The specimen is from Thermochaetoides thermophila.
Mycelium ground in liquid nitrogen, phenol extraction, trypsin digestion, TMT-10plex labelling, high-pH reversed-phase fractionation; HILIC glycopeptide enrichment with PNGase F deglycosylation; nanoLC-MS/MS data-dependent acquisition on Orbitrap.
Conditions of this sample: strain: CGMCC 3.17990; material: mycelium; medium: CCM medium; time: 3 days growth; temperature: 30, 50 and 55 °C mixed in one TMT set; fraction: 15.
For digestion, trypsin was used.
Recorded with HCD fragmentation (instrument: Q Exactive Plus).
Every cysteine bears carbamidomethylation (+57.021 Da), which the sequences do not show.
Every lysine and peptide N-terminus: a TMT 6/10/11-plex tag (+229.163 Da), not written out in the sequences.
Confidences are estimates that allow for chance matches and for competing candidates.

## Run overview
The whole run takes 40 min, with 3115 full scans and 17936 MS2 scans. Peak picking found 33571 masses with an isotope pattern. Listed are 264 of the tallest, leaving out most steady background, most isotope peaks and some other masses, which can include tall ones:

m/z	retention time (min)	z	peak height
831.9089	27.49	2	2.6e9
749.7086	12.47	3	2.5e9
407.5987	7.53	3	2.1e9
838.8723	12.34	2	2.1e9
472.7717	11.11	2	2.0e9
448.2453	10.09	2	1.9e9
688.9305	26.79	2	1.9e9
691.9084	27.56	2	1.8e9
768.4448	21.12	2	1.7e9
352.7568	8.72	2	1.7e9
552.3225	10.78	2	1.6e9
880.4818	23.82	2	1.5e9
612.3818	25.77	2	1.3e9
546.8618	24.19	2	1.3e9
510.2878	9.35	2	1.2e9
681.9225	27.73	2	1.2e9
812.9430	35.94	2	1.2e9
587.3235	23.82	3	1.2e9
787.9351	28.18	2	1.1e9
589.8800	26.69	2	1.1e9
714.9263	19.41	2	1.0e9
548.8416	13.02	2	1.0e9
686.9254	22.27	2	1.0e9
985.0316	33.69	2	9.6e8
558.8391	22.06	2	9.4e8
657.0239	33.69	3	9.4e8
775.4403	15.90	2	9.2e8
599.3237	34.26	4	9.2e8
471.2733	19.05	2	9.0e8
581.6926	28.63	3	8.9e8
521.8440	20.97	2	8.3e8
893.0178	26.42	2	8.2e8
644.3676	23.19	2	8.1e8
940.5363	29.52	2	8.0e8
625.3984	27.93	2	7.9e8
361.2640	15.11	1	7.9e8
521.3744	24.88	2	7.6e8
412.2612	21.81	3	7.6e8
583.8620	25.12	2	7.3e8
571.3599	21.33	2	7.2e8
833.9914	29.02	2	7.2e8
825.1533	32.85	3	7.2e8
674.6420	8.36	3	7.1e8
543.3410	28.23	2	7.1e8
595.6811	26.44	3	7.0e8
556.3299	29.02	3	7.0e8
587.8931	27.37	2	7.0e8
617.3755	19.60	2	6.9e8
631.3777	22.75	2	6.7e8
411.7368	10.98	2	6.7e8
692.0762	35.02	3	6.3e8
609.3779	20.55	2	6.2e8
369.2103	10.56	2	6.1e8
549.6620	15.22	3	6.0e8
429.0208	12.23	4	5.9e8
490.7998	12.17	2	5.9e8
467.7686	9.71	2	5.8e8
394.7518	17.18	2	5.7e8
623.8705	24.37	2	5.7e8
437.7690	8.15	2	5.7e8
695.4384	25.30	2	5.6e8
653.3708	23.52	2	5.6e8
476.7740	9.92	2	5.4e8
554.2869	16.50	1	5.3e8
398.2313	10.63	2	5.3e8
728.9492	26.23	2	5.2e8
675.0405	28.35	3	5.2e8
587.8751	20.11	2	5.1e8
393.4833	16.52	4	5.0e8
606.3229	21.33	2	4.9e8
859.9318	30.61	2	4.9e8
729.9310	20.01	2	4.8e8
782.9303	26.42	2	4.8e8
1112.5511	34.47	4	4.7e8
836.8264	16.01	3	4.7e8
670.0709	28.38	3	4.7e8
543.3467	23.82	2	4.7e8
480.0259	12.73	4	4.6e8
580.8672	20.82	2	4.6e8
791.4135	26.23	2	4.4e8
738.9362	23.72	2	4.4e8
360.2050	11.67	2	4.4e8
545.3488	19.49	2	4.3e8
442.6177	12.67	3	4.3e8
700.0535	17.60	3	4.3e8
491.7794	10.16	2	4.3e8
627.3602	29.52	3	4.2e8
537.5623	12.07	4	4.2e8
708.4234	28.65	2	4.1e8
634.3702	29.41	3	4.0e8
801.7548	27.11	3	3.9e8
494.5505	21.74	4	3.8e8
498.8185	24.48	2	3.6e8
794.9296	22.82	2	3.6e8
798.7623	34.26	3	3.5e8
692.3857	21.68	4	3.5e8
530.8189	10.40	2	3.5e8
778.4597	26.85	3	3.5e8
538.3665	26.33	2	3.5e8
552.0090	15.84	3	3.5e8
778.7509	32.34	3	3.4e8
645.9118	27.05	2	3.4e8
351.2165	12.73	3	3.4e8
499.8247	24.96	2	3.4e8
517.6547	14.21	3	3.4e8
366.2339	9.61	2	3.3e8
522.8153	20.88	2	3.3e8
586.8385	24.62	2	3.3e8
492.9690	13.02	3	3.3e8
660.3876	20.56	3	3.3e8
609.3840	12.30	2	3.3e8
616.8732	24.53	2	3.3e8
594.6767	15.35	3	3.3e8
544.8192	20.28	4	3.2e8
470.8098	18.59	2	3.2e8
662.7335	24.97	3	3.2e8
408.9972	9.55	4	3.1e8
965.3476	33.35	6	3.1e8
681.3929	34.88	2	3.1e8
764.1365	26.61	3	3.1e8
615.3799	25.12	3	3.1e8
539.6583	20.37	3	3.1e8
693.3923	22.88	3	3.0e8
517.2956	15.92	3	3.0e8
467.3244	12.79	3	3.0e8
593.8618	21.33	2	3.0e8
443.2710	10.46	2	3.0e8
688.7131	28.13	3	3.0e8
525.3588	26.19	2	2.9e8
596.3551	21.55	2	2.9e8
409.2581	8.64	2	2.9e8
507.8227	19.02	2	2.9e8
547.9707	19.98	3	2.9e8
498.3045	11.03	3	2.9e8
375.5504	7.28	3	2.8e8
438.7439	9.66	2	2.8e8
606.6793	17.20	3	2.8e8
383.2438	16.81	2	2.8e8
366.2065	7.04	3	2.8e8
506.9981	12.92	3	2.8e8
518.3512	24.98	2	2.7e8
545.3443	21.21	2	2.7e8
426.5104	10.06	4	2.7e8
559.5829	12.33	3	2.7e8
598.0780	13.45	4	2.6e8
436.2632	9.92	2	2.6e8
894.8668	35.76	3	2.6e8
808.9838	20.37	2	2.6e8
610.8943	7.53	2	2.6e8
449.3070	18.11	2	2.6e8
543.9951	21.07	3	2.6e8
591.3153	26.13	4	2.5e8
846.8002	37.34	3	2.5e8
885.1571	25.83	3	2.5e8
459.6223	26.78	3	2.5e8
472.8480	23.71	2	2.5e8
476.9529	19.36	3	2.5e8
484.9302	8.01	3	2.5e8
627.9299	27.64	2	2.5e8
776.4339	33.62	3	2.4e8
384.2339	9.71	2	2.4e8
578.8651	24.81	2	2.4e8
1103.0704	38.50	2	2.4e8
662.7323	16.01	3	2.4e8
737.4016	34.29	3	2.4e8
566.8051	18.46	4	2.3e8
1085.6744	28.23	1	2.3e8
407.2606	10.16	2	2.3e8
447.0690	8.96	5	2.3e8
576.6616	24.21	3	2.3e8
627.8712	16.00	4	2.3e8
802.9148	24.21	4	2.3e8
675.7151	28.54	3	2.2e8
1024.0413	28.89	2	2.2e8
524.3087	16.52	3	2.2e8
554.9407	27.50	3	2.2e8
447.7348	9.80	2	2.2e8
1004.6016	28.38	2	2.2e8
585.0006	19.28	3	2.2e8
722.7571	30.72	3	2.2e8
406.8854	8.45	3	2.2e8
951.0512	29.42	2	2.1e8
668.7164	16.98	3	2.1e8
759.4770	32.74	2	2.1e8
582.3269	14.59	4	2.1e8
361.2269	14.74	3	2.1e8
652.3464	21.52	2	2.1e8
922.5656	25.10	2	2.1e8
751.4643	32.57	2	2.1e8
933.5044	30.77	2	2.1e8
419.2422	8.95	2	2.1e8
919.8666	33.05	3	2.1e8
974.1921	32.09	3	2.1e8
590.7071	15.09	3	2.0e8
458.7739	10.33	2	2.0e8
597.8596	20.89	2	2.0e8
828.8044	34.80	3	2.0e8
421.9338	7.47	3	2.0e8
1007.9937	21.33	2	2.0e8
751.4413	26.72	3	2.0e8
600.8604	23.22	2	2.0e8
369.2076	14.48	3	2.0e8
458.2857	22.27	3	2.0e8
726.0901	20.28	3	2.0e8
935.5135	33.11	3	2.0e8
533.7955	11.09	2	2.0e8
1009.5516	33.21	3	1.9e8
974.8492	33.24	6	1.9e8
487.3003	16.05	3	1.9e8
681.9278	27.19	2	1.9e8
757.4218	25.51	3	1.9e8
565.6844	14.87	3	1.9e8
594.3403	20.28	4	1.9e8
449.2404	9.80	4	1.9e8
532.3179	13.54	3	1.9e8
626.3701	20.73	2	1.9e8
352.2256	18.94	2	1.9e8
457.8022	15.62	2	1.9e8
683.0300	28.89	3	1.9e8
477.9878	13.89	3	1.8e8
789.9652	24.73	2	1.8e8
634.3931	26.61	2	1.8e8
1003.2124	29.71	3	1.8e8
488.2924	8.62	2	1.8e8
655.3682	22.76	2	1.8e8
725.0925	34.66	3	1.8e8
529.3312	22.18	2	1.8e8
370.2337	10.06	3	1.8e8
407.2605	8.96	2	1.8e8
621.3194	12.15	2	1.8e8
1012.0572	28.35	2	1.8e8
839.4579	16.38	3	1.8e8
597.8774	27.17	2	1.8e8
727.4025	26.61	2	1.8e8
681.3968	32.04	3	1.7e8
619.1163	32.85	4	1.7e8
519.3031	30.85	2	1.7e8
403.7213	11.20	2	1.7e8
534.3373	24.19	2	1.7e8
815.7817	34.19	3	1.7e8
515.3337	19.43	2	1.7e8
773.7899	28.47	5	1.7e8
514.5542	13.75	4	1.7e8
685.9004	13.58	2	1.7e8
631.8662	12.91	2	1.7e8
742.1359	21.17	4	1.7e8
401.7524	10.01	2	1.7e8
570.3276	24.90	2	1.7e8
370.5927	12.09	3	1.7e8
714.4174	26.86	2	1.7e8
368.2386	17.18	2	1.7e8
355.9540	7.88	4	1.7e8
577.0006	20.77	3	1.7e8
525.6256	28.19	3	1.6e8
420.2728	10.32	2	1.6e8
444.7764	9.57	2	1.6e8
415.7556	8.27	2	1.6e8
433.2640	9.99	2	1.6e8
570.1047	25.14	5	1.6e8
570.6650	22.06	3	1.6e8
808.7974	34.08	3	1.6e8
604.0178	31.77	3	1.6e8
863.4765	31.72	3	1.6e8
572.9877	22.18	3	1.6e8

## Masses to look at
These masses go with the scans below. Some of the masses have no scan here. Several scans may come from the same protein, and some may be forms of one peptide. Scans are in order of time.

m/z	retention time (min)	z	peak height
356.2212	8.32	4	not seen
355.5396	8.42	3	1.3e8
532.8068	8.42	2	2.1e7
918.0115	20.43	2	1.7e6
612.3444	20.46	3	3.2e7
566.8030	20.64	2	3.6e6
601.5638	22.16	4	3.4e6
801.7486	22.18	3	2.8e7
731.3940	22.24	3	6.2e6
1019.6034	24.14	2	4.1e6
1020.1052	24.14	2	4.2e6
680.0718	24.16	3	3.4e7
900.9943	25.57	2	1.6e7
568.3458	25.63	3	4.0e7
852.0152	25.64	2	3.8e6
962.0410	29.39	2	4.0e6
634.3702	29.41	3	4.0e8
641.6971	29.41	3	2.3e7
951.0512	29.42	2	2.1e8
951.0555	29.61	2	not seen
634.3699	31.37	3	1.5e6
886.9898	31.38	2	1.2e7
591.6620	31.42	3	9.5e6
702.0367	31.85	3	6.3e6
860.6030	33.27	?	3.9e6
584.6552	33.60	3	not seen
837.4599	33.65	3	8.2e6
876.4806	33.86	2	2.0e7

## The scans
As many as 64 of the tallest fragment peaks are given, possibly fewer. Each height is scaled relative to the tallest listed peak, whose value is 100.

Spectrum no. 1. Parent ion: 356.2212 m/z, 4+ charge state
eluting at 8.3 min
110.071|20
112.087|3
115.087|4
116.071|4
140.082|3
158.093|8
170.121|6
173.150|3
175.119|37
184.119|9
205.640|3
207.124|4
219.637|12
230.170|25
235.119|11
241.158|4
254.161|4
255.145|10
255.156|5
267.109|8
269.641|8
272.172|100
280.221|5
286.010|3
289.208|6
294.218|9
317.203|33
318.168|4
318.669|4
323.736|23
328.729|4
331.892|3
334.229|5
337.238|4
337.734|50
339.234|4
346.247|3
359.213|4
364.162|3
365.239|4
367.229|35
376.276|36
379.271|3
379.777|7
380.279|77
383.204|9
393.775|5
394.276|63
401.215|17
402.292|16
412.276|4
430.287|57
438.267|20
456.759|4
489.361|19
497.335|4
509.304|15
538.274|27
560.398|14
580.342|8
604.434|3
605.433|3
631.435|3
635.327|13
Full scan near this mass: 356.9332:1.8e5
Proposed peptides:
#1 KSIPHEPR 99%
Protein: 60S ribosomal protein L25-like protein (CTHT_0023650, G0S507, Chaetomium thermophilum)
Explained peaks: y2 (272.17), b3^2+ (394.28), b2^2+ (337.73), y1 (175.12), y4 (538.27), tag ion (230.17), Imm-H (110.07), y3 (401.22), y5 (635.33), int PH (235.12), y2-NH3 (255.15), y3-H2O (383.20), b1^2+ (294.22), int HE (267.11), y1-NH3 (158.09), y4^2+ (269.64), b2-H2O^2+ (328.73), y2-H2O (254.16), int PH-CO (207.12), y5^2+ (318.17), int PHE (364.16), Imm-R-NH3 (112.09)

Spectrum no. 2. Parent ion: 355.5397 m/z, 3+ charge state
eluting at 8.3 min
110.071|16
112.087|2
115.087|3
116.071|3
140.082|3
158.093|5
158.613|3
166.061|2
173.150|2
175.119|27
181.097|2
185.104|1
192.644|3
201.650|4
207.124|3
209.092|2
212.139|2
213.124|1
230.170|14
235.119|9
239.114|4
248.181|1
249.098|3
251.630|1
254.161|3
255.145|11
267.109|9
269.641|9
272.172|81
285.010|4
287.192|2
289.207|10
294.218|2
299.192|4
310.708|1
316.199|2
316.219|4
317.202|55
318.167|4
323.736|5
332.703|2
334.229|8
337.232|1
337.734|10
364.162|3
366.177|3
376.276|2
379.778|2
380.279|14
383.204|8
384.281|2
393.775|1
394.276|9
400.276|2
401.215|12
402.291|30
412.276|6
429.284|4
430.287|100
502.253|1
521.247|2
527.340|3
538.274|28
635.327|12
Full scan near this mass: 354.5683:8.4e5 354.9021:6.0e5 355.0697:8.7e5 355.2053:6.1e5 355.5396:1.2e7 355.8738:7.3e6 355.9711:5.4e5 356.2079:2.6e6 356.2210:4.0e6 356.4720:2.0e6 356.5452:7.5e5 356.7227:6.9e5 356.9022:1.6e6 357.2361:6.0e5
Against scan 1, the neutral mass is about 357.26 Da lighter. The peaks in common include scan 1's y1, y2, y3, y4, y4^2+, y5 and y5^2+.
Proposed peptides:
#1 SIPHEPR 99%
Protein: 60S ribosomal protein L25-like protein (CTHT_0023650, G0S507, Chaetomium thermophilum)
Explained peaks: b2 (430.29), y2 (272.17), b1 (317.20), a2 (402.29), y4 (538.27), y1 (175.12), Imm-H (110.07), tag ion (230.17), y3 (401.22), y5 (635.33), y2-NH3 (255.15), a1 (289.21), y4^2+ (269.64), int PH (235.12), int HE (267.11), y3-H2O (383.20), b2-H2O (412.28), y1-NH3 (158.09), y5^2+ (318.17), int HE-CO (239.11), b3 (527.34), y2-H2O (254.16), int PH-CO (207.12), int PHE (364.16), int HE-H2O (249.10), b4^2+ (332.70), Imm-R-NH3 (112.09), y4-NH3 (521.25)

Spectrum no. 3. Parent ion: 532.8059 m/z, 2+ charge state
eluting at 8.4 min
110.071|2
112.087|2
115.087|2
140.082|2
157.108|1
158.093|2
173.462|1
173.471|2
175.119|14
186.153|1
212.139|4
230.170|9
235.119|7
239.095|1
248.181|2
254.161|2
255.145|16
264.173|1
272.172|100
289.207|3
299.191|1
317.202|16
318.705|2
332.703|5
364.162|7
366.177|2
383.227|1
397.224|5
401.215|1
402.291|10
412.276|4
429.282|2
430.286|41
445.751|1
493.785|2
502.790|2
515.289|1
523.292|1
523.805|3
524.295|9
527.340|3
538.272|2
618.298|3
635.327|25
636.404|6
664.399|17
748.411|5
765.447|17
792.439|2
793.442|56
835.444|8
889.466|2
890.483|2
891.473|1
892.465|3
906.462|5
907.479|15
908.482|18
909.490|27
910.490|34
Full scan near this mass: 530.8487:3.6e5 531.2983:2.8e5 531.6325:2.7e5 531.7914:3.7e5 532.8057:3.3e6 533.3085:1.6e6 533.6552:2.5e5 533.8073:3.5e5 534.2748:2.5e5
Same neutral mass as scan 2, in a different charge state and at about the same time. Shared peaks include that scan's b2, b3, b4^2+, y1, y2, y3, y4 and y5.
Proposed peptides:
#1 SIPHEPR 99%
Protein: 60S ribosomal protein L25-like protein (CTHT_0023650, G0S507, Chaetomium thermophilum)
Explained peaks: y2 (272.17), b5 (793.44), b2 (430.29), y5 (635.33), b4 (664.40), a5 (765.45), b1 (317.20), y2-NH3 (255.15), y1 (175.12), a2 (402.29), precursor-NH3^2+ (524.30), tag ion (230.17), int PHE (364.16), int PH (235.12), a4 (636.40), y6 (748.41), b4^2+ (332.70), b5^2+ (397.22), b2-H2O (412.28), b3 (527.34), y5-NH3 (618.30), precursor-H2O^2+ (523.81), a1 (289.21), y2-H2O (254.16), y1-NH3 (158.09), Imm-H (110.07), Imm-R-NH3 (112.09), y4 (538.27), y3 (401.22), b6^2+ (445.75), y1-H2O (157.11)

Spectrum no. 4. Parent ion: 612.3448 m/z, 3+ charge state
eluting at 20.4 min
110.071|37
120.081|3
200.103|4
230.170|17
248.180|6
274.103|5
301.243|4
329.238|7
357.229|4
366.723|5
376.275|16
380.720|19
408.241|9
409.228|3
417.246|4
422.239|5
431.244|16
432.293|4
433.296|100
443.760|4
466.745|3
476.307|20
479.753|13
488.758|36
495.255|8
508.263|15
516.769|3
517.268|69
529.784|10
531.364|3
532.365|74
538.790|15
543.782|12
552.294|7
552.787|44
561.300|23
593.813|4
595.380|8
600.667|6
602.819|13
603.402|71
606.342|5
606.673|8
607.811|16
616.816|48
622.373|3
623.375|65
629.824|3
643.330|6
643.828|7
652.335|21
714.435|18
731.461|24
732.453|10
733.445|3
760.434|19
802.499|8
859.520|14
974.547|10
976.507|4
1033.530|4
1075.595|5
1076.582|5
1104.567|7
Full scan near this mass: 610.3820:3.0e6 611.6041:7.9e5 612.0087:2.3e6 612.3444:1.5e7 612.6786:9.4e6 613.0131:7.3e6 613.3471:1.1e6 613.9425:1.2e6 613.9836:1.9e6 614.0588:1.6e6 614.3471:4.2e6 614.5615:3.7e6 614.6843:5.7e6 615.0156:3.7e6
Proposed peptides:
#1 VFFHTDGAQAVGK 99%
Protein: cysteine desulfurase (CTHT_0051230, G0SDB9, Chaetomium thermophilum)
Explained peaks: y2 (433.30), y3 (532.37), y4 (603.40), b7^2+ (517.27), b3 (623.38), b9^2+ (616.82), b8^2+ (552.79), Imm-H (110.07), b6^2+ (488.76), y5 (731.46), b10^2+ (652.34), b2 (476.31), b4^2+ (380.72), b4 (760.43), y5-NH3 (714.44), tag ion (230.17), b9-H2O^2+ (607.81), b5^2+ (431.24), y1 (376.28), b7-H2O^2+ (508.26), y7 (859.52), b6-H2O^2+ (479.75), b8-H2O^2+ (543.78), y9-NH3^2+ (529.78), y8 (974.55), a3 (595.38), precursor-NH3^3+ (606.67), y6 (802.50), b1 (329.24), b10-NH3^2+ (643.83), b8 (1104.57), b10-H2O^2+ (643.33), b5-H2O^2+ (422.24), int TDG (274.10), precursor-H2O^3+ (606.34), y9 (1075.60), int AQ (200.10), b7 (1033.53), b6 (976.51), a1 (301.24), Imm-F (120.08)

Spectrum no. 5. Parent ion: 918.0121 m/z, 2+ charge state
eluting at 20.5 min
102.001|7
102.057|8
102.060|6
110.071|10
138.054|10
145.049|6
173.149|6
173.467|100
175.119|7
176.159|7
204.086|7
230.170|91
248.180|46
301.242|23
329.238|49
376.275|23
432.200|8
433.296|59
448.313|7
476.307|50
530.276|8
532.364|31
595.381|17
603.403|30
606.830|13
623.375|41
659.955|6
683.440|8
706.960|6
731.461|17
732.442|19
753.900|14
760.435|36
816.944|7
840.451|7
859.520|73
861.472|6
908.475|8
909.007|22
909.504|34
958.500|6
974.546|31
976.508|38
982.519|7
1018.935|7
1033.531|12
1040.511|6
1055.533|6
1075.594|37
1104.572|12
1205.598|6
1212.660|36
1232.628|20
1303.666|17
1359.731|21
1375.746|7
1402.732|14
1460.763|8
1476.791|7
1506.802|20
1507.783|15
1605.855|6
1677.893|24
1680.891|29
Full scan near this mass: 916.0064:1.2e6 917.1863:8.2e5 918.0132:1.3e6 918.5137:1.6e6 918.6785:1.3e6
The same neutral mass as scan 4, in a different charge state and at about the same time. Shared peaks include scan 4's y1, y2, y3, y4, y5, y7, y8 and y9.
Proposed peptides:
#1 VFFHTDGAQAVGK 99%
Protein: cysteine desulfurase (CTHT_0051230, G0SDB9, Chaetomium thermophilum)
Explained peaks: tag ion (230.17), y7 (859.52), y2 (433.30), b2 (476.31), b1 (329.24), b3 (623.38), b6 (976.51), y9 (1075.59), b4 (760.44), y10 (1212.66), precursor-NH3^2+ (909.50), y8 (974.55), y3 (532.36), y4 (603.40), y1 (376.28), a1 (301.24), precursor-H2O^2+ (909.01), y11 (1359.73), y12 (1506.80), b9 (1232.63), a4 (732.44), y5 (731.46), b10 (1303.67), a3 (595.38), b11 (1402.73), y12^2+ (753.90), y10^2+ (606.83), b7 (1033.53), b8 (1104.57), Imm-H (110.07), int FFH (432.20), a2 (448.31), b6-H2O (958.50)

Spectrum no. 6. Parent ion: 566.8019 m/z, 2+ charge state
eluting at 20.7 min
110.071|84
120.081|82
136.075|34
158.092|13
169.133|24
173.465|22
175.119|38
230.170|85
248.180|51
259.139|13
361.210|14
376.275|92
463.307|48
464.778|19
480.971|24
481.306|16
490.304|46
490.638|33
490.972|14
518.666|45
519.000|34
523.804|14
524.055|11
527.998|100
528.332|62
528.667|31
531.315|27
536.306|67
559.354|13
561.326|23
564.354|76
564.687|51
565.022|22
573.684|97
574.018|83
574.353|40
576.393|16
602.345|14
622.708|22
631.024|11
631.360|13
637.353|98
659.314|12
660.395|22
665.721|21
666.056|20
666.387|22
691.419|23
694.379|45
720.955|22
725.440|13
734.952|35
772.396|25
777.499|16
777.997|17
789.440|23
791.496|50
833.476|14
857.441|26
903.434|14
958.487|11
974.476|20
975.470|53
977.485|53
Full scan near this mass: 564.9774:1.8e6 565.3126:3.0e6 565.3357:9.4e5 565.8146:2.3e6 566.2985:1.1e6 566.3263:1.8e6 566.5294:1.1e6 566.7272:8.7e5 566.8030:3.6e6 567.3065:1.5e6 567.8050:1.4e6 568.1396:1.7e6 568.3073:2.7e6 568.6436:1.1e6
Proposed peptides:
#1 MLGYYTR 90%
Protein: Nucleoporin NIC96 (NIC96, G0S024, Chaetomium thermophilum)
Explained peaks: tag ion (230.17), b4 (694.38), y1 (175.12), Imm-Y (136.08), b3 (531.32), b5 (857.44), y6 (772.40), a4 (666.39), b1 (361.21), y2-NH3 (259.14), y1-NH3 (158.09), y5 (659.31), b6 (958.49)

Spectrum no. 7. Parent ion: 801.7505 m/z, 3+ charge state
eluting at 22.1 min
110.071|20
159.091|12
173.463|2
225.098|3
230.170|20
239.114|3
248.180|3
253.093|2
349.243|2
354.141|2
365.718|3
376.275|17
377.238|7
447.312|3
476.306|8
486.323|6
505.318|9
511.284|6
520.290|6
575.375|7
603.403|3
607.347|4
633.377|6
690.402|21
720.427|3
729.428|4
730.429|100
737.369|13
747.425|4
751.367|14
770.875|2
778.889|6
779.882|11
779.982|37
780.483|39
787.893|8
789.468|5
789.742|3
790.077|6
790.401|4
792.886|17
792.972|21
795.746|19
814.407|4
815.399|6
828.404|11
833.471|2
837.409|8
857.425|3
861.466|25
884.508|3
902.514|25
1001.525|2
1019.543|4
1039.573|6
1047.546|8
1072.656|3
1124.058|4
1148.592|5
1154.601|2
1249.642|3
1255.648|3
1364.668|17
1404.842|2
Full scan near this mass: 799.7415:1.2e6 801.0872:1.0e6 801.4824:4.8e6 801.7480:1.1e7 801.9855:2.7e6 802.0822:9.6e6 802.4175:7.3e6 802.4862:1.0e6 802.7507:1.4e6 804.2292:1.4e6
Proposed peptides:
#1 FVVDGNWTTDHTAPQEK 99%
Protein: AMP-activated protein kinase glycogen-binding domain-containing protein (CTHT_0046280, G0S9L1, Chaetomium thermophilum)
Explained peaks: y4 (730.43), y6 (902.51), b6 (861.47), b4 (690.40), Imm-H (110.07), tag ion (230.17), precursor-H2O^3+ (795.75), b10 (1364.67), b12-H2O^2+ (792.89), y1 (376.28), b11^2+ (751.37), Imm-W (159.09), b13-H2O^2+ (828.40), y2 (505.32), b2 (476.31), b7 (1047.55), b13^2+ (837.41), b1 (377.24), b3 (575.38), y3 (633.38), y7-H2O^2+ (511.28), y7 (1039.57), y7^2+ (520.29), b8 (1148.59), b5 (747.43), int HT (239.11), y13^2+ (857.43), int DH-CO (225.10), b9 (1249.64), y9 (1255.65), y4^2+ (365.72), y6-H2O (884.51), y8 (1154.60), a6 (833.47), a1 (349.24), int TDH (354.14), int DH (253.09)

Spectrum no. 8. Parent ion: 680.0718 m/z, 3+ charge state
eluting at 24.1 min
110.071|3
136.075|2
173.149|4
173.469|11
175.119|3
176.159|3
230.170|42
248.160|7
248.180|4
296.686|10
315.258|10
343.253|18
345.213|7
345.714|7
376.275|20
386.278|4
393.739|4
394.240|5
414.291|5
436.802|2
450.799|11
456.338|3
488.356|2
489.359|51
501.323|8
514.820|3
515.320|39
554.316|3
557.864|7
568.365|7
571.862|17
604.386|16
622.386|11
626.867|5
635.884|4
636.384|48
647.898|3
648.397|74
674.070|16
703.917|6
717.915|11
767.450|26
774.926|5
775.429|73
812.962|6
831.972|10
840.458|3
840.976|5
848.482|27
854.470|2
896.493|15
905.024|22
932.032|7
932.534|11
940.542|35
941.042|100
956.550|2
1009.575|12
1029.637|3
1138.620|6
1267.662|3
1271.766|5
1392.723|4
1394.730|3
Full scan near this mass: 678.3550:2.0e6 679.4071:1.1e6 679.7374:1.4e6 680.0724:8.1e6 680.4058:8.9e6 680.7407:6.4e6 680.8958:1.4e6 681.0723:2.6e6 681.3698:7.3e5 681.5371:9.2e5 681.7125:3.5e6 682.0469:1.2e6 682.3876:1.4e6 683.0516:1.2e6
Proposed peptides:
#1 IAKEELEYDLK 99%
Protein: cysteine desulfurase (CTHT_0051230, G0SDB9, Chaetomium thermophilum)
Explained peaks: b9^2+ (775.43), y2 (489.36), b7^2+ (636.38), tag ion (230.17), b5^2+ (515.32), y10^2+ (848.48), y4 (767.45), y1 (376.28), b1 (343.25), b6^2+ (571.86), y3 (604.39), precursor-H2O^3+ (674.07), y5 (896.49), y6 (1009.58), b4^2+ (450.80), b8^2+ (717.92), a1 (315.26), b10^2+ (831.97), y9^2+ (812.96), y7 (1138.62), b2 (414.29), b7 (1271.77), b3^2+ (386.28), y8 (1267.66), b5 (1029.64), Imm-Y (136.08)

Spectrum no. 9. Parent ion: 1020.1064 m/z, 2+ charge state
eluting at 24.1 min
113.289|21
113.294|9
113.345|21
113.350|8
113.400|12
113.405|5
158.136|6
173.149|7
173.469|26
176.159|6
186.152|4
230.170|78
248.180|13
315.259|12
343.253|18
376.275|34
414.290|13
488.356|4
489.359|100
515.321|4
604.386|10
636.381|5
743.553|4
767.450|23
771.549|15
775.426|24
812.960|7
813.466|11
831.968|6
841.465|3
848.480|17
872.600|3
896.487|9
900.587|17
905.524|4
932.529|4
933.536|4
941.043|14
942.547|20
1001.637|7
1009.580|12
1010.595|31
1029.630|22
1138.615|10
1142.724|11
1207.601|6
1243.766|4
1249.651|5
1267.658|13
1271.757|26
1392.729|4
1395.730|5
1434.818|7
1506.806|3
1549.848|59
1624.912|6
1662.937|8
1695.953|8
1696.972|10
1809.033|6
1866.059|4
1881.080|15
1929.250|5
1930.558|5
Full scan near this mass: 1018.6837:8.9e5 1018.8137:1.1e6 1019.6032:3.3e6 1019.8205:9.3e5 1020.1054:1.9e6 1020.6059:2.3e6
Proposed peptides:
#1 IAKEELEYDLK via the M+1 peak 99%
Protein: cysteine desulfurase (CTHT_0051230, G0SDB9, Chaetomium thermophilum)
Explained peaks: y2 (489.36), tag ion (230.17), b9 (1549.85), y1 (376.28), precursor-H2O^2+ (1010.60), b7 (1271.76), b9^2+ (775.43), y4 (767.45), b5 (1029.63), b1 (343.25), b4 (900.59), y10^2+ (848.48), b3 (771.55), y8 (1267.66), b2 (414.29), a1 (315.26), y6 (1009.58), b6 (1142.72), y9^2+ 13C (813.47), y7 (1138.62), y3 (604.39), y5 (896.49), y10 (1695.95), b10 (1662.94), a5 (1001.64), b8 (1434.82), y9^2+ (812.96), b10^2+ (831.97), y9 (1624.91), b7^2+ (636.38), y8-H2O (1249.65), a7 (1243.77), a3 (743.55), b5^2+ (515.32), a4 (872.60)

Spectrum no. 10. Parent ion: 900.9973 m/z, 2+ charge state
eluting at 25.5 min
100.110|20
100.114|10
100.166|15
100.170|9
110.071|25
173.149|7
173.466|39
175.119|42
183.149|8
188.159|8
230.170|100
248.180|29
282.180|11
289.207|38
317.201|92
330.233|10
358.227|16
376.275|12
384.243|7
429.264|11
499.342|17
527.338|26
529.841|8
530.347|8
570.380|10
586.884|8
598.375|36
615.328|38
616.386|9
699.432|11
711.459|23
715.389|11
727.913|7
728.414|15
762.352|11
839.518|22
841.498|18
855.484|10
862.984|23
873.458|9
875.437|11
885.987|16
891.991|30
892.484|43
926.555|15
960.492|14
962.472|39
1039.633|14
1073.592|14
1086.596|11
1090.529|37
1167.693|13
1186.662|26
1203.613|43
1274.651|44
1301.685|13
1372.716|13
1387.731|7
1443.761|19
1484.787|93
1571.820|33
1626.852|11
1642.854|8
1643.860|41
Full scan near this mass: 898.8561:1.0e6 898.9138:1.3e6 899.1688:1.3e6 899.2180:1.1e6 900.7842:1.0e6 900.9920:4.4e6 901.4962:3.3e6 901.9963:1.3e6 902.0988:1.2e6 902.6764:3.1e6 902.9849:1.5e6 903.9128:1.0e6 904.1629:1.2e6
Proposed peptides:
#1 SPIALQSLQACVER 99%
Protein: Uncharacterized protein (CTHT_0000170, G0RXS0, Chaetomium thermophilum)
Explained peaks: tag ion (230.17), y13 (1484.79), b1 (317.20), y11 (1274.65), y10 (1203.61), precursor-NH3^2+ (892.48), y1 (175.12), y8 (962.47), a1 (289.21), y9 (1090.53), b4 (598.38), precursor-H2O^2+ (891.99), b3 (527.34), b5 (711.46), b6 (839.52), a3 (499.34), b7 (926.56), b8 (1039.63), b9 (1167.69), y6 (762.35), int PIA (282.18), y7 (875.44), a4 (570.38), y12 (1387.73)

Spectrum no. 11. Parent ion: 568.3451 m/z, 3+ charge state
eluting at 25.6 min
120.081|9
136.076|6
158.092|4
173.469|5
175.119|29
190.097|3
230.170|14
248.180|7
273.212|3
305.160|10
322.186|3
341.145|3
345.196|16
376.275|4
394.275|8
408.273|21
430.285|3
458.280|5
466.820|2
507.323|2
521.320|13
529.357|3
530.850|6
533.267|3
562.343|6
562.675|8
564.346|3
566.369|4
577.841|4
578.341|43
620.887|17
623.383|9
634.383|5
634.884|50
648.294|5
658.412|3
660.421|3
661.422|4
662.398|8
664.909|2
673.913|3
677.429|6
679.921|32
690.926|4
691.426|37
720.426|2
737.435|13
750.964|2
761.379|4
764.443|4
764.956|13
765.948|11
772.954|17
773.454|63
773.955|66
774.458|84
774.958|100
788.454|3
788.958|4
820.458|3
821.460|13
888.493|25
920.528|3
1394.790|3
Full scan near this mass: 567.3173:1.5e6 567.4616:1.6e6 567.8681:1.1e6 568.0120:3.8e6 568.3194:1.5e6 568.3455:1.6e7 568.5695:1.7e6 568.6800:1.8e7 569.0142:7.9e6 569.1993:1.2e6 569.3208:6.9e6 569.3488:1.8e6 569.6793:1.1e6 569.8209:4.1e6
Proposed peptides:
#1 DLKPENLLFR 99%
Protein: Calcium/calmodulin dependent protein kinase-like protein (CTHT_0016150, G0S266, Chaetomium thermophilum)
Explained peaks: b7^2+ (634.88), b6^2+ (578.34), b8^2+ (691.43), y9^2+ (679.92), y1 (175.12), y7 (888.49), b3^2+ (408.27), b1 (345.20), tag ion (230.17), b9^2+ (764.96), b5^2+ (521.32), y2-NH3 (305.16), y8^2+ (623.38), Imm-F (120.08), y5 (662.40), precursor-NH3^3+ (562.68), precursor-H2O^3+ (562.34), b2 (458.28), y1-NH3 (158.09), a2 (430.29), y2 (322.19), int PEN (341.15)

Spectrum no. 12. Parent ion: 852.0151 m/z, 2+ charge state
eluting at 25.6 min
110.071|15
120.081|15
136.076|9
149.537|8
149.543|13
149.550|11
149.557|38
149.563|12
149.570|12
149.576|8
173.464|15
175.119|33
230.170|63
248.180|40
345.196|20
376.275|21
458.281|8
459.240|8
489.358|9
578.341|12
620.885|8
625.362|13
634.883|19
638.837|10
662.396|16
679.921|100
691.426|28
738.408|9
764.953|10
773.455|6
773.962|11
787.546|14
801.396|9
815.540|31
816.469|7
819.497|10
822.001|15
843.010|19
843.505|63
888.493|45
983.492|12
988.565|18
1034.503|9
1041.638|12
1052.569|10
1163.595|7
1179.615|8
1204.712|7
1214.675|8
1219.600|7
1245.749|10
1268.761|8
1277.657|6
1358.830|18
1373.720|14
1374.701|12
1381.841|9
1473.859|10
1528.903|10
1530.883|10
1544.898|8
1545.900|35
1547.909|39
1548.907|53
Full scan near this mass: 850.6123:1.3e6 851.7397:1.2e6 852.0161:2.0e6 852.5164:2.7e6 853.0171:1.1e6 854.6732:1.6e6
Same neutral mass as scan 11, in a different charge state and at about the same time. The peaks in common include that scan's b6^2+, b7^2+, b8^2+, b9^2+, y1, y5, y7 and y9^2+.
Proposed peptides:
#1 DLKPENLLFR 99%
Protein: Calcium/calmodulin dependent protein kinase-like protein (CTHT_0016150, G0S266, Chaetomium thermophilum)
Explained peaks: y9^2+ (679.92), tag ion (230.17), precursor-NH3^2+ (843.51), y7 (888.49), y1 (175.12), b3 (815.54), b8^2+ (691.43), b1 (345.20), precursor-H2O^2+ (843.01), b7^2+ (634.88), y9 (1358.83), y5 (662.40), Imm-F (120.08), a3 (787.55), b5 (1041.64), b6^2+ (578.34), b9 (1528.90), b9^2+ (764.95), y8 (1245.75), b8 (1381.84), b2 (458.28), b7 (1268.76)

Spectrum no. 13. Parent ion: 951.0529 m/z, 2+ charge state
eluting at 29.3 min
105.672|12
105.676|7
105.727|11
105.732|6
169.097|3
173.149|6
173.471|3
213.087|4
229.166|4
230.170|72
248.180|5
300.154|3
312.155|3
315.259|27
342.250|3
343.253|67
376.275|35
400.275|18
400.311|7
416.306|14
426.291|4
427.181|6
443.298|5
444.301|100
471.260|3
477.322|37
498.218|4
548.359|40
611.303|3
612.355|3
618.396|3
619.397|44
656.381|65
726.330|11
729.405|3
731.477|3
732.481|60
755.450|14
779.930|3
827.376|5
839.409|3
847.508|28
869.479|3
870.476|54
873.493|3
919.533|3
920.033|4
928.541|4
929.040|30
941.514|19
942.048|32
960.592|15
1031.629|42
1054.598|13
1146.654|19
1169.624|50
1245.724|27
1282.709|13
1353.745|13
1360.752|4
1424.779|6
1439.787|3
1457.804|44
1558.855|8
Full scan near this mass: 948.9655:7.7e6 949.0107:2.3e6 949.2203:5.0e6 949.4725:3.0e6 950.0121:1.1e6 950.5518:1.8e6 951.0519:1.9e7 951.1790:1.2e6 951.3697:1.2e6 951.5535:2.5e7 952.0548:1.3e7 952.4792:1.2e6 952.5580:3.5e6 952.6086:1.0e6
Proposed peptides:
#1 LTPDVDALDIAATK 99%
Protein: 60S ribosomal protein L25-like protein (CTHT_0023650, G0S507, Chaetomium thermophilum)
Explained peaks: b2 (444.30), tag ion (230.17), b1 (343.25), b4 (656.38), y5 (732.48), b6 (870.48), b9 (1169.62), y12 (1457.80), y4 (619.40), y8 (1031.63), y3 (548.36), y2 (477.32), y1 (376.28), precursor-H2O^2+ (942.05), y6 (847.51), y10 (1245.72), a1 (315.26), y9 (1146.65), b7 (941.51), y7 (960.59), a2 (416.31), b5 (755.45), b11 (1353.75), b10 (1282.71), b8 (1054.60), y13 (1558.86), b12 (1424.78), int PDVD (427.18), y11 (1360.75), b2-H2O (426.29), int PDVDA (498.22), int PD (213.09), y13^2+ (779.93), y12^2+ (729.41), int PDVDAL (611.30), int PDV (312.16), int DAL (300.15), y12-H2O (1439.79)

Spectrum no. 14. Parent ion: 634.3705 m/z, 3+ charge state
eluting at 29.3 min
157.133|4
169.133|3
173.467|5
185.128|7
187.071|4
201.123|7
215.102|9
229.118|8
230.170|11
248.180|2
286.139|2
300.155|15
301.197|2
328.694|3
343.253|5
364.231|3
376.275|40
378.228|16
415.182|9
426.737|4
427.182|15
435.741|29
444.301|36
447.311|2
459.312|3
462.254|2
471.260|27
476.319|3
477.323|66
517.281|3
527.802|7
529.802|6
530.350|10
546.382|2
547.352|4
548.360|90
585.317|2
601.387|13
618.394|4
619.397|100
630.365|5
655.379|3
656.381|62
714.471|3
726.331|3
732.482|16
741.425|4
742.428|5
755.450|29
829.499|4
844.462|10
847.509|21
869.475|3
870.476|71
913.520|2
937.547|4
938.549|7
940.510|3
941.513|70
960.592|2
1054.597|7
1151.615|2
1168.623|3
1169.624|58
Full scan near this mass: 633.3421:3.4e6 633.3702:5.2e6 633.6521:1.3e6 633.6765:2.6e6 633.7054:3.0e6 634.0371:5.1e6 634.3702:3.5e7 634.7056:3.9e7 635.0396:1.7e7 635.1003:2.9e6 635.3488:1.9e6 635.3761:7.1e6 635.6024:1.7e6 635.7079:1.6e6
The same neutral mass as scan 13, in a different charge state and at about the same time. The peaks in common include that scan's b9, y1, y2, y3, y4, y5, y6 and y7.
Proposed peptides:
#1 LTPDVDALDIAATK 99%
Protein: 60S ribosomal protein L25-like protein (CTHT_0023650, G0S507, Chaetomium thermophilum)
Explained peaks: y4 (619.40), y3 (548.36), b6 (870.48), b7 (941.51), y2 (477.32), b4 (656.38), b9 (1169.62), y1 (376.28), b2 (444.30), b5 (755.45), y6 (847.51), y5 (732.48), int DAL (300.16), int PDVD (427.18), y4-H2O (601.39), tag ion (230.17), y3-H2O (530.35), int DALD (415.18), int DV (215.10), int LD (229.12), int LD-CO (201.12), b8 (1054.60), int AL (185.13), b1 (343.25), int DA (187.07), int AL-CO (157.13), y6-H2O (829.50), y2-H2O (459.31), y5-H2O (714.47), a7 (913.52), y4-H2O^2+ (301.20), b9-H2O (1151.62), y7 (960.59), int VDA (286.14)

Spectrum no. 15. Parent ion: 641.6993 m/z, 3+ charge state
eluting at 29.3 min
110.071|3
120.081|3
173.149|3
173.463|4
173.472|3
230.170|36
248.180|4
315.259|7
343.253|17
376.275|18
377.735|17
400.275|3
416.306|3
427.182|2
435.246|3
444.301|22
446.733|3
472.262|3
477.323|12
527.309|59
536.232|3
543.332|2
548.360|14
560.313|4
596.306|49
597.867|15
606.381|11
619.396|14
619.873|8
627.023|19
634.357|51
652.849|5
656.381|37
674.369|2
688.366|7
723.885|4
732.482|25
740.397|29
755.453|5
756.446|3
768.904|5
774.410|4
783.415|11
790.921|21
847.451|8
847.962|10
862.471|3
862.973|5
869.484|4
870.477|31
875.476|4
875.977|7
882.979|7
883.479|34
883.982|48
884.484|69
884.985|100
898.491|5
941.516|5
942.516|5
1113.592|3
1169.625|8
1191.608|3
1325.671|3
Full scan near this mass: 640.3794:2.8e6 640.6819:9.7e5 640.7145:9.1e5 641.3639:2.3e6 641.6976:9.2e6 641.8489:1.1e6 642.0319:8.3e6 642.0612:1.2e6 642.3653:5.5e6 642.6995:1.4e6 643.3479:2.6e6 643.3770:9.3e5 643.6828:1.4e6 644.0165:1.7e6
Against scan 13, the neutral mass is about 21.98 Da heavier. Recurring here: that scan's b5, b6, b7, y1, y2, y3, y4 and y5. Shifted by that mass, divided by the ion's charge: that scan's b9 to 1191.61, y6 to 869.48, y12^2+ to 740.40, y13^2+ to 790.92.
Proposed peptides:
#1 LTPDVDALDIAATK with a sodium ion in place of a proton (+21.982 Da) (unlocalised) 90%
Protein: 60S ribosomal protein L25-like protein (CTHT_0023650, G0S507, Chaetomium thermophilum)
Explained peaks: y8^2+ (527.31), y10^2+ (634.36), b4 (656.38), tag ion (230.17), b6 (870.48), y12^2+ (740.40), y5 (732.48), b2 (444.30), y13^2+ (790.92), y1 (376.28), b1 (343.25), y3 (548.36), y4 (619.40), y2 (477.32), a1 (315.26), b7 13C (942.52), b5 (755.45), b7 (941.52), y6 (869.48), b9 (1191.61), y6^2+ (435.25), a2 (416.31), int PDVD (427.18)

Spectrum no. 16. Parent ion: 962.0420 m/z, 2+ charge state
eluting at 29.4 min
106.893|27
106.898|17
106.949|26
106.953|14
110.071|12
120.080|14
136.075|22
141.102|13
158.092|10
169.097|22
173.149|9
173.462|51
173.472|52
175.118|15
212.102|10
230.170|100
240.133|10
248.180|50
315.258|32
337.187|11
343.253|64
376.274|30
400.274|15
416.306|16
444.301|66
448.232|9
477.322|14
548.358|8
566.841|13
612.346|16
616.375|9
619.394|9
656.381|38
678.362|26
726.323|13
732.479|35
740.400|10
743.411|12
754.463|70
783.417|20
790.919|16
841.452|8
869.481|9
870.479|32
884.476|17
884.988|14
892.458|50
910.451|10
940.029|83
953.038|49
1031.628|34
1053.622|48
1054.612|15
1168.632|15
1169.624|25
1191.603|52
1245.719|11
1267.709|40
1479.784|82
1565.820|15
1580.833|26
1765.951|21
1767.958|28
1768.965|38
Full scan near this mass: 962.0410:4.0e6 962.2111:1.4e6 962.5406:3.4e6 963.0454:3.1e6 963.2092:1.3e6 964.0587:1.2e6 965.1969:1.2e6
The same neutral mass as scan 15, at another charge and at about the same time. The peaks in common include scan 15's y1, y2, y3, y4, y5, y6, y12^2+ and y13^2+.
Proposed peptides:
#1 LTPDVDALDIAATK with a sodium ion in place of a proton (+21.982 Da) (unlocalised) 90%
Protein: 60S ribosomal protein L25-like protein (CTHT_0023650, G0S507, Chaetomium thermophilum)
Explained peaks: tag ion (230.17), y12 (1479.78), b2 (444.30), b1 (343.25), b9 (1191.60), precursor-H2O^2+ (953.04), y10 (1267.71), b4 (656.38), y5 (732.48), b6 (870.48), a1 (315.26), y1 (376.27), y13 (1580.83), a2 (416.31), y13^2+ (790.92), y9 (1168.63), y2 (477.32), y12^2+ (740.40), y4 (619.39), y6 (869.48), y3 (548.36)

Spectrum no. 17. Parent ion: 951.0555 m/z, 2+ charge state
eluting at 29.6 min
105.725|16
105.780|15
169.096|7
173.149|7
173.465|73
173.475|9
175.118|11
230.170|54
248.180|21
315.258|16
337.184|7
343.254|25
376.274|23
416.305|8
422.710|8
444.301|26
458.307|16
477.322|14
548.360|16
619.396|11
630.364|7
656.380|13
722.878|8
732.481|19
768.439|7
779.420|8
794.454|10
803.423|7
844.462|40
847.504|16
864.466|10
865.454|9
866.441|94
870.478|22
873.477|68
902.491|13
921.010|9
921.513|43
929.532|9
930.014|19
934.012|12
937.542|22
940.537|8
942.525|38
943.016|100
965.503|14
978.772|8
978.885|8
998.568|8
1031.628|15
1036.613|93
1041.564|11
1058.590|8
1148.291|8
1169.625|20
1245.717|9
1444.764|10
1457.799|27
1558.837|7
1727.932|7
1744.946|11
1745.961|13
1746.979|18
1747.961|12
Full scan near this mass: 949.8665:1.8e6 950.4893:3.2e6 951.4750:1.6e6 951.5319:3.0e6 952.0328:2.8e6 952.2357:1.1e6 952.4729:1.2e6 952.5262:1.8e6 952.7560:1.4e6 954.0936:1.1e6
The same precursor as scan 13 and at about the same time. The peaks in common include scan 13's y3, y4, y5, y6, y8, y10, y12 and y13.
Proposed peptides:
#1 LTPDVDALDIAATK 99%
Protein: 60S ribosomal protein L25-like protein (CTHT_0023650, G0S507, Chaetomium thermophilum)
Explained peaks: tag ion (230.17), y12 (1457.80), b2 (444.30), b1 (343.25), y1 (376.27), b6 (870.48), b9 (1169.63), y5 (732.48), a1 (315.26), y3 (548.36), y6 (847.50), y8 (1031.63), y2 (477.32), b4 (656.38), y4 (619.40), y10 (1245.72), a2 (416.31), y13 (1558.84)

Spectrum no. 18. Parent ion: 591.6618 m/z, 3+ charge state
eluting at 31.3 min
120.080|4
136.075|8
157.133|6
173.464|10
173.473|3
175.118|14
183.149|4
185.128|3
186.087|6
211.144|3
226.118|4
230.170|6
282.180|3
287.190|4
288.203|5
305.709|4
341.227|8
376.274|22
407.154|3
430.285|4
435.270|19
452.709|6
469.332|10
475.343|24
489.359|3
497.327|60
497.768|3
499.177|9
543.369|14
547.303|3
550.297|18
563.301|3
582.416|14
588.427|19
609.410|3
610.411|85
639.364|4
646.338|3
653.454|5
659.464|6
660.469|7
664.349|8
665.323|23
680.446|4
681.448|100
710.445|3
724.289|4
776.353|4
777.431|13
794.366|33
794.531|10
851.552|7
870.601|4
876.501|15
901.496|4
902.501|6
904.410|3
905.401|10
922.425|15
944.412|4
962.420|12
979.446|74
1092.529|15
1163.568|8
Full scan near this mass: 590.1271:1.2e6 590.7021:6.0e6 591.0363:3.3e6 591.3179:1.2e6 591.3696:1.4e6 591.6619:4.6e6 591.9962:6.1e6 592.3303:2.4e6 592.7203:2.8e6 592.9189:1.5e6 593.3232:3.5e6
Proposed peptides:
#1 GPLIALGQEDDFIR 99%
Protein: Nucleoporin NIC96 (NIC96, G0S024, Chaetomium thermophilum)
Explained peaks: b5 (681.45), b4 (610.41), y8 (979.45), b3 (497.33), y6 (794.37), y5 (665.32), y3 (435.27), y4 (550.30), y9 (1092.53), y7 (922.43), y1 (175.12), a4 (582.42), y8-NH3 (962.42), b6 (794.53), y7-NH3 (905.40), a3 (469.33), y10 (1163.57), b7 (851.55), tag ion (230.17), int GQ (186.09), int IA-CO (157.13), y7-H2O^2+ (452.71), a5 (653.45), y2 (288.20), int PL-CO (183.15), y6-H2O (776.35), b1 (287.19), Imm-F (120.08), int IA (185.13), int PL (211.14), y7-H2O (904.41)

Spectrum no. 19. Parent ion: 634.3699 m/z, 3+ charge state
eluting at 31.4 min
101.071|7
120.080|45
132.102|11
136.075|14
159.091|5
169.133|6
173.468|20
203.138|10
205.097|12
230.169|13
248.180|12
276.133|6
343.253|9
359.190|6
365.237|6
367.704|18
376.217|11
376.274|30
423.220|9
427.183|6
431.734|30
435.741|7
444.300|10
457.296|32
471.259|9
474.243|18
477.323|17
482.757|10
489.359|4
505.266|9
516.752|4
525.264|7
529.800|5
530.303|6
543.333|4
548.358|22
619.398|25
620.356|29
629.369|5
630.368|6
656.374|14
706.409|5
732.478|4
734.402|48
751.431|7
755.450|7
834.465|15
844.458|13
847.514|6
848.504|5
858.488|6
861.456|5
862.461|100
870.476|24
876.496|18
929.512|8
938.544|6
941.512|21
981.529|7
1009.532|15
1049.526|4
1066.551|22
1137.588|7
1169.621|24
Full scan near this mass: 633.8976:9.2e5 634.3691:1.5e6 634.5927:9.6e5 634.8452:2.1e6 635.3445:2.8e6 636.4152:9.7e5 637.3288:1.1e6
Same precursor as scan 14, but 2 min later. Recurring here: scan 14's b7, b9, y1, y2, y3, y4, y5 and y6.
Proposed peptides:
#1 LTPDVDALDIAATK 99%
Protein: 60S ribosomal protein L25-like protein (CTHT_0023650, G0S507, Chaetomium thermophilum)
Explained peaks: y1 (376.27), y4 (619.40), b6 (870.48), b9 (1169.62), y3 (548.36), b7 (941.51), y2 (477.32), b4 (656.37), tag ion (230.17), b2 (444.30), b1 (343.25), b5 (755.45), y6 (847.51), int PDVD (427.18), y5 (732.48)
Probable co-eluting peptide: ALELTGDVELVAVNAR [z=3] - y5 (530.30), b3 (543.33), y6 (629.37), b7 (929.51)

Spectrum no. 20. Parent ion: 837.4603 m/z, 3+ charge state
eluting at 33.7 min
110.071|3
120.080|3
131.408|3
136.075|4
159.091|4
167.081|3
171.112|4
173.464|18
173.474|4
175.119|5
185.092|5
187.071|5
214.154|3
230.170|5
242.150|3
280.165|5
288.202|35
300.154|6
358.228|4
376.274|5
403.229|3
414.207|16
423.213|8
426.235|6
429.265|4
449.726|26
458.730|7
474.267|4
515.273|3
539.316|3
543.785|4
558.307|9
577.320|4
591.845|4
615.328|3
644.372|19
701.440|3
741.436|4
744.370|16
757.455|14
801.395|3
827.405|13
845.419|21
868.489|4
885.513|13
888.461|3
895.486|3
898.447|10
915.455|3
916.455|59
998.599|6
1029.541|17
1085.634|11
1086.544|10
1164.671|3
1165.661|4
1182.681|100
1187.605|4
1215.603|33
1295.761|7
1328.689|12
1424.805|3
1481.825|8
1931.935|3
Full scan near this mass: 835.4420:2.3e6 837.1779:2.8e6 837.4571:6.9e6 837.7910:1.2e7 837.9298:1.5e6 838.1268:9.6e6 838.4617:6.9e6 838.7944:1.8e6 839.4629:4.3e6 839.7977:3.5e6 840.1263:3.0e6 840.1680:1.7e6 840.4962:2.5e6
Proposed peptides:
#1 QAEGETALGELPSLQLGLADLR 99%
Protein: Nucleoporin NIC96 (NIC96, G0S024, Chaetomium thermophilum)
Explained peaks: y11 (1182.68), b7 (916.46), y2 (288.20), b10 (1215.60), b6 (845.42), y6 (644.37), b8 (1029.54), b5 (744.37), y7 (757.46), y8 (885.51), b6-H2O (827.41), b11 (1328.69), y10 (1085.63), b7-H2O (898.45), b3 (558.31), y14 (1481.83), y12 (1295.76), int PSLQ (426.24), int LGE (300.15), y9 (998.60), y1 (175.12), int EG (187.07), int PS (185.09), tag ion (230.17), y8-NH3 (868.49), y11^2+ (591.85), a10 (1187.61), y4 (474.27), b1 (358.23), b2 (429.27), int LG (171.11), y11-NH3 (1165.66), b4 (615.33), int PS-H2O (167.08), int LQ (242.15), y11-H2O (1164.67), y13 (1424.81), int PSLQL (539.32), a7 (888.46), y3 (403.23), int LQ-CO (214.15)

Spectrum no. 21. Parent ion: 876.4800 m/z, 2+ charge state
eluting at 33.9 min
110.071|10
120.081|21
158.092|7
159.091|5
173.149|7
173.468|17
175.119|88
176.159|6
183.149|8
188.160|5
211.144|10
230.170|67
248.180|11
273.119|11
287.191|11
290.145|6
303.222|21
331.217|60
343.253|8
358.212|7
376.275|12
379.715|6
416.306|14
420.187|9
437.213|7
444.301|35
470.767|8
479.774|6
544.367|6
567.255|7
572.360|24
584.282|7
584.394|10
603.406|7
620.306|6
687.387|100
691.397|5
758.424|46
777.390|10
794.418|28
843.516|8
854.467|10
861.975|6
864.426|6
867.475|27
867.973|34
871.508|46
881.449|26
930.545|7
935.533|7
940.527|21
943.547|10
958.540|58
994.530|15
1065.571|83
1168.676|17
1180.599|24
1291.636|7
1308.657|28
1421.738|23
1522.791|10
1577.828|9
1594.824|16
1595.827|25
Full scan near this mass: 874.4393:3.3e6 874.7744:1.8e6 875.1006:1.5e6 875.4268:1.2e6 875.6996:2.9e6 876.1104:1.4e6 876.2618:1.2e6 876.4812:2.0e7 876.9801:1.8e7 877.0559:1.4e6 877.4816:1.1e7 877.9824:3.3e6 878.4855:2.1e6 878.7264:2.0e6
Proposed peptides:
#1 TIQDALSPLFFDR 99%
Protein: Uncharacterized protein (CTHT_0000170, G0RXS0, Chaetomium thermophilum)
Explained peaks: b4 (687.39), y1 (175.12), y9 (1065.57), tag ion (230.17), b1 (331.22), b7 (958.54), b6 (871.51), b5 (758.42), b2 (444.30), precursor-NH3^2+ (867.97), y6 (794.42), y11 (1308.66), precursor-H2O^2+ (867.48), y7 (881.45), y10 (1180.60), b3 (572.36), y12 (1421.74), b7-H2O (940.53), Imm-F (120.08), a1 (303.22), b9 (1168.68), y8 (994.53), a2 (416.31), y2-NH3 (273.12), y6-NH3 (777.39), int PL (211.14), b12 (1577.83), y3-NH3 (420.19), int PL-CO (183.15), a6 (843.52), y4 (584.28), y11-NH3 (1291.64), y4-NH3 (567.26), y3 (437.21), y1-NH3 (158.09), a7 (930.55), int PLF (358.21), int PLFFD (620.31), y7-NH3 (864.43), y2 (290.15), a3 (544.37)

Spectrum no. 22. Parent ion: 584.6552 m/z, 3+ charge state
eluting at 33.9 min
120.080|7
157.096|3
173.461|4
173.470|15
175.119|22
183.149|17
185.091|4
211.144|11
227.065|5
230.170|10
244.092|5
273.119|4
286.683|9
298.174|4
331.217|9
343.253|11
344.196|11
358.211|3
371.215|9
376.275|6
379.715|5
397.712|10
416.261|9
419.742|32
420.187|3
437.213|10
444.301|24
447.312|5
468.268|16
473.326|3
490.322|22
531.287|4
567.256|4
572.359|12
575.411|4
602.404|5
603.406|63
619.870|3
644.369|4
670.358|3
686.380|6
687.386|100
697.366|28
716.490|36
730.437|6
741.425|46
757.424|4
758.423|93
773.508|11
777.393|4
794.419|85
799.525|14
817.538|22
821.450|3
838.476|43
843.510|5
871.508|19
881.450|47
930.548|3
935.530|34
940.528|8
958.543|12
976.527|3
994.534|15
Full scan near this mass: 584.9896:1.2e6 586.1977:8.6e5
The same neutral mass as scan 21, in a different charge state and at about the same time. The peaks in common include that scan's b5, b6, b7, y1, y3, y6, y7 and y8.
Proposed peptides:
#1 TIQDALSPLFFDR 99%
Protein: Uncharacterized protein (CTHT_0000170, G0RXS0, Chaetomium thermophilum)
Explained peaks: b4 (687.39), b5 (758.42), y6 (794.42), y7 (881.45), y5 (697.37), b2 (444.30), y1 (175.12), b6 (871.51), int PL-CO (183.15), y8 (994.53), b7 (958.54), b3 (572.36), int PL (211.14), y6^2+ (397.71), tag ion (230.17), y3 (437.21), b1 (331.22), b7-H2O (940.53), Imm-F (120.08), int QD (244.09), a6 (843.51), y6-NH3 (777.39), y2-NH3 (273.12), int SP (185.09), int LSP (298.17), y4-NH3 (567.26), a7 (930.55), b4-NH3 (670.36), y8-H2O (976.53), int PLF (358.21), y3-NH3 (420.19), int SP-CO (157.10)
Probable co-eluting peptide: IFLITPPPLDQIR [z=3] - y3 (416.26), b2 (490.32), y4 (531.29), b3 (603.41), y5 (644.37), b4 (716.49), y6 (741.43), b5 (817.54), y7 (838.48), y8 (935.53)

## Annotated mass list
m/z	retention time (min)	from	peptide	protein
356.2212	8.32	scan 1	KSIPHEPR	60S ribosomal protein L25-like protein (G0S507)
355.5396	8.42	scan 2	SIPHEPR	60S ribosomal protein L25-like protein (G0S507)
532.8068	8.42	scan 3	SIPHEPR	60S ribosomal protein L25-like protein (G0S507)
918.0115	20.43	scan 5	VFFHTDGAQAVGK	cysteine desulfurase (G0SDB9)
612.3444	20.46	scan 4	VFFHTDGAQAVGK	cysteine desulfurase (G0SDB9)
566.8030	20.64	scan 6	MLGYYTR	NIC96
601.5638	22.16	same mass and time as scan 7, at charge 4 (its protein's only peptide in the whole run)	FVVDGNWTTDHTAPQEK	AMP-activated protein kinase glycogen-binding domain-containing protein (G0S9L1) (rests on one peptide)
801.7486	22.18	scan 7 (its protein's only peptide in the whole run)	FVVDGNWTTDHTAPQEK	AMP-activated protein kinase glycogen-binding domain-containing protein (G0S9L1) (rests on one peptide)
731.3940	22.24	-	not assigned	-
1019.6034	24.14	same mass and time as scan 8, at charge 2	IAKEELEYDLK	cysteine desulfurase (G0SDB9)
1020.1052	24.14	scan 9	IAKEELEYDLK via the M+1 peak	cysteine desulfurase (G0SDB9)
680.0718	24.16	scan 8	IAKEELEYDLK	cysteine desulfurase (G0SDB9)
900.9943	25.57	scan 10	SPIALQSLQACVER	Uncharacterized protein (G0RXS0)
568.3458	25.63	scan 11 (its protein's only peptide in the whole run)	DLKPENLLFR	Calcium/calmodulin dependent protein kinase-like protein (G0S266) (rests on one peptide)
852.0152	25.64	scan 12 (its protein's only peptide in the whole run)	DLKPENLLFR	Calcium/calmodulin dependent protein kinase-like protein (G0S266) (rests on one peptide)
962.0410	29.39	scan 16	LTPDVDALDIAATK and a sodium ion in place of a proton (+21.982 Da), position not fixed by the fragments	60S ribosomal protein L25-like protein (G0S507)
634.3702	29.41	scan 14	LTPDVDALDIAATK	60S ribosomal protein L25-like protein (G0S507)
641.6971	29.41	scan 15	LTPDVDALDIAATK plus a sodium ion in place of a proton (+21.982 Da), site not determined	60S ribosomal protein L25-like protein (G0S507)
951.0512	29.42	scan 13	LTPDVDALDIAATK	60S ribosomal protein L25-like protein (G0S507)
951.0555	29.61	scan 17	LTPDVDALDIAATK	60S ribosomal protein L25-like protein (G0S507)
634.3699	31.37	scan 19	LTPDVDALDIAATK	60S ribosomal protein L25-like protein (G0S507)
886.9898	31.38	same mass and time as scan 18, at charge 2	GPLIALGQEDDFIR	NIC96
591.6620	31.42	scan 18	GPLIALGQEDDFIR	NIC96
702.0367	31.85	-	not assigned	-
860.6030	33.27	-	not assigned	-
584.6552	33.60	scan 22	TIQDALSPLFFDR	Uncharacterized protein (G0RXS0)
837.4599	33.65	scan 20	QAEGETALGELPSLQLGLADLR	NIC96
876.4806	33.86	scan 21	TIQDALSPLFFDR	Uncharacterized protein (G0RXS0)

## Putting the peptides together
- Scans 1, 2, 3, 13, 14, 15, 16, 17 and 19: 3 peptides of 60S ribosomal protein L25-like protein (CTHT_0023650, G0S507, Chaetomium thermophilum). These scans cover residues 62-69 and 139-152 of its 156 residues.
- Scans 4, 5, 8 and 9: 2 peptides of cysteine desulfurase (CTHT_0051230, G0SDB9, Chaetomium thermophilum). These scans cover residues 294-306 and 377-387 of its 523 residues.
- Scans 6, 18 and 20: 3 peptides of Nucleoporin NIC96 (NIC96, G0S024, Chaetomium thermophilum). These scans cover residues 151-172, 778-784 and 855-868 of its 1112 residues.
- Scans 10, 21 and 22: 2 peptides of Uncharacterized protein (CTHT_0000170, G0RXS0, Chaetomium thermophilum). These scans cover residues 122-135 and 600-612 of its 1008 residues.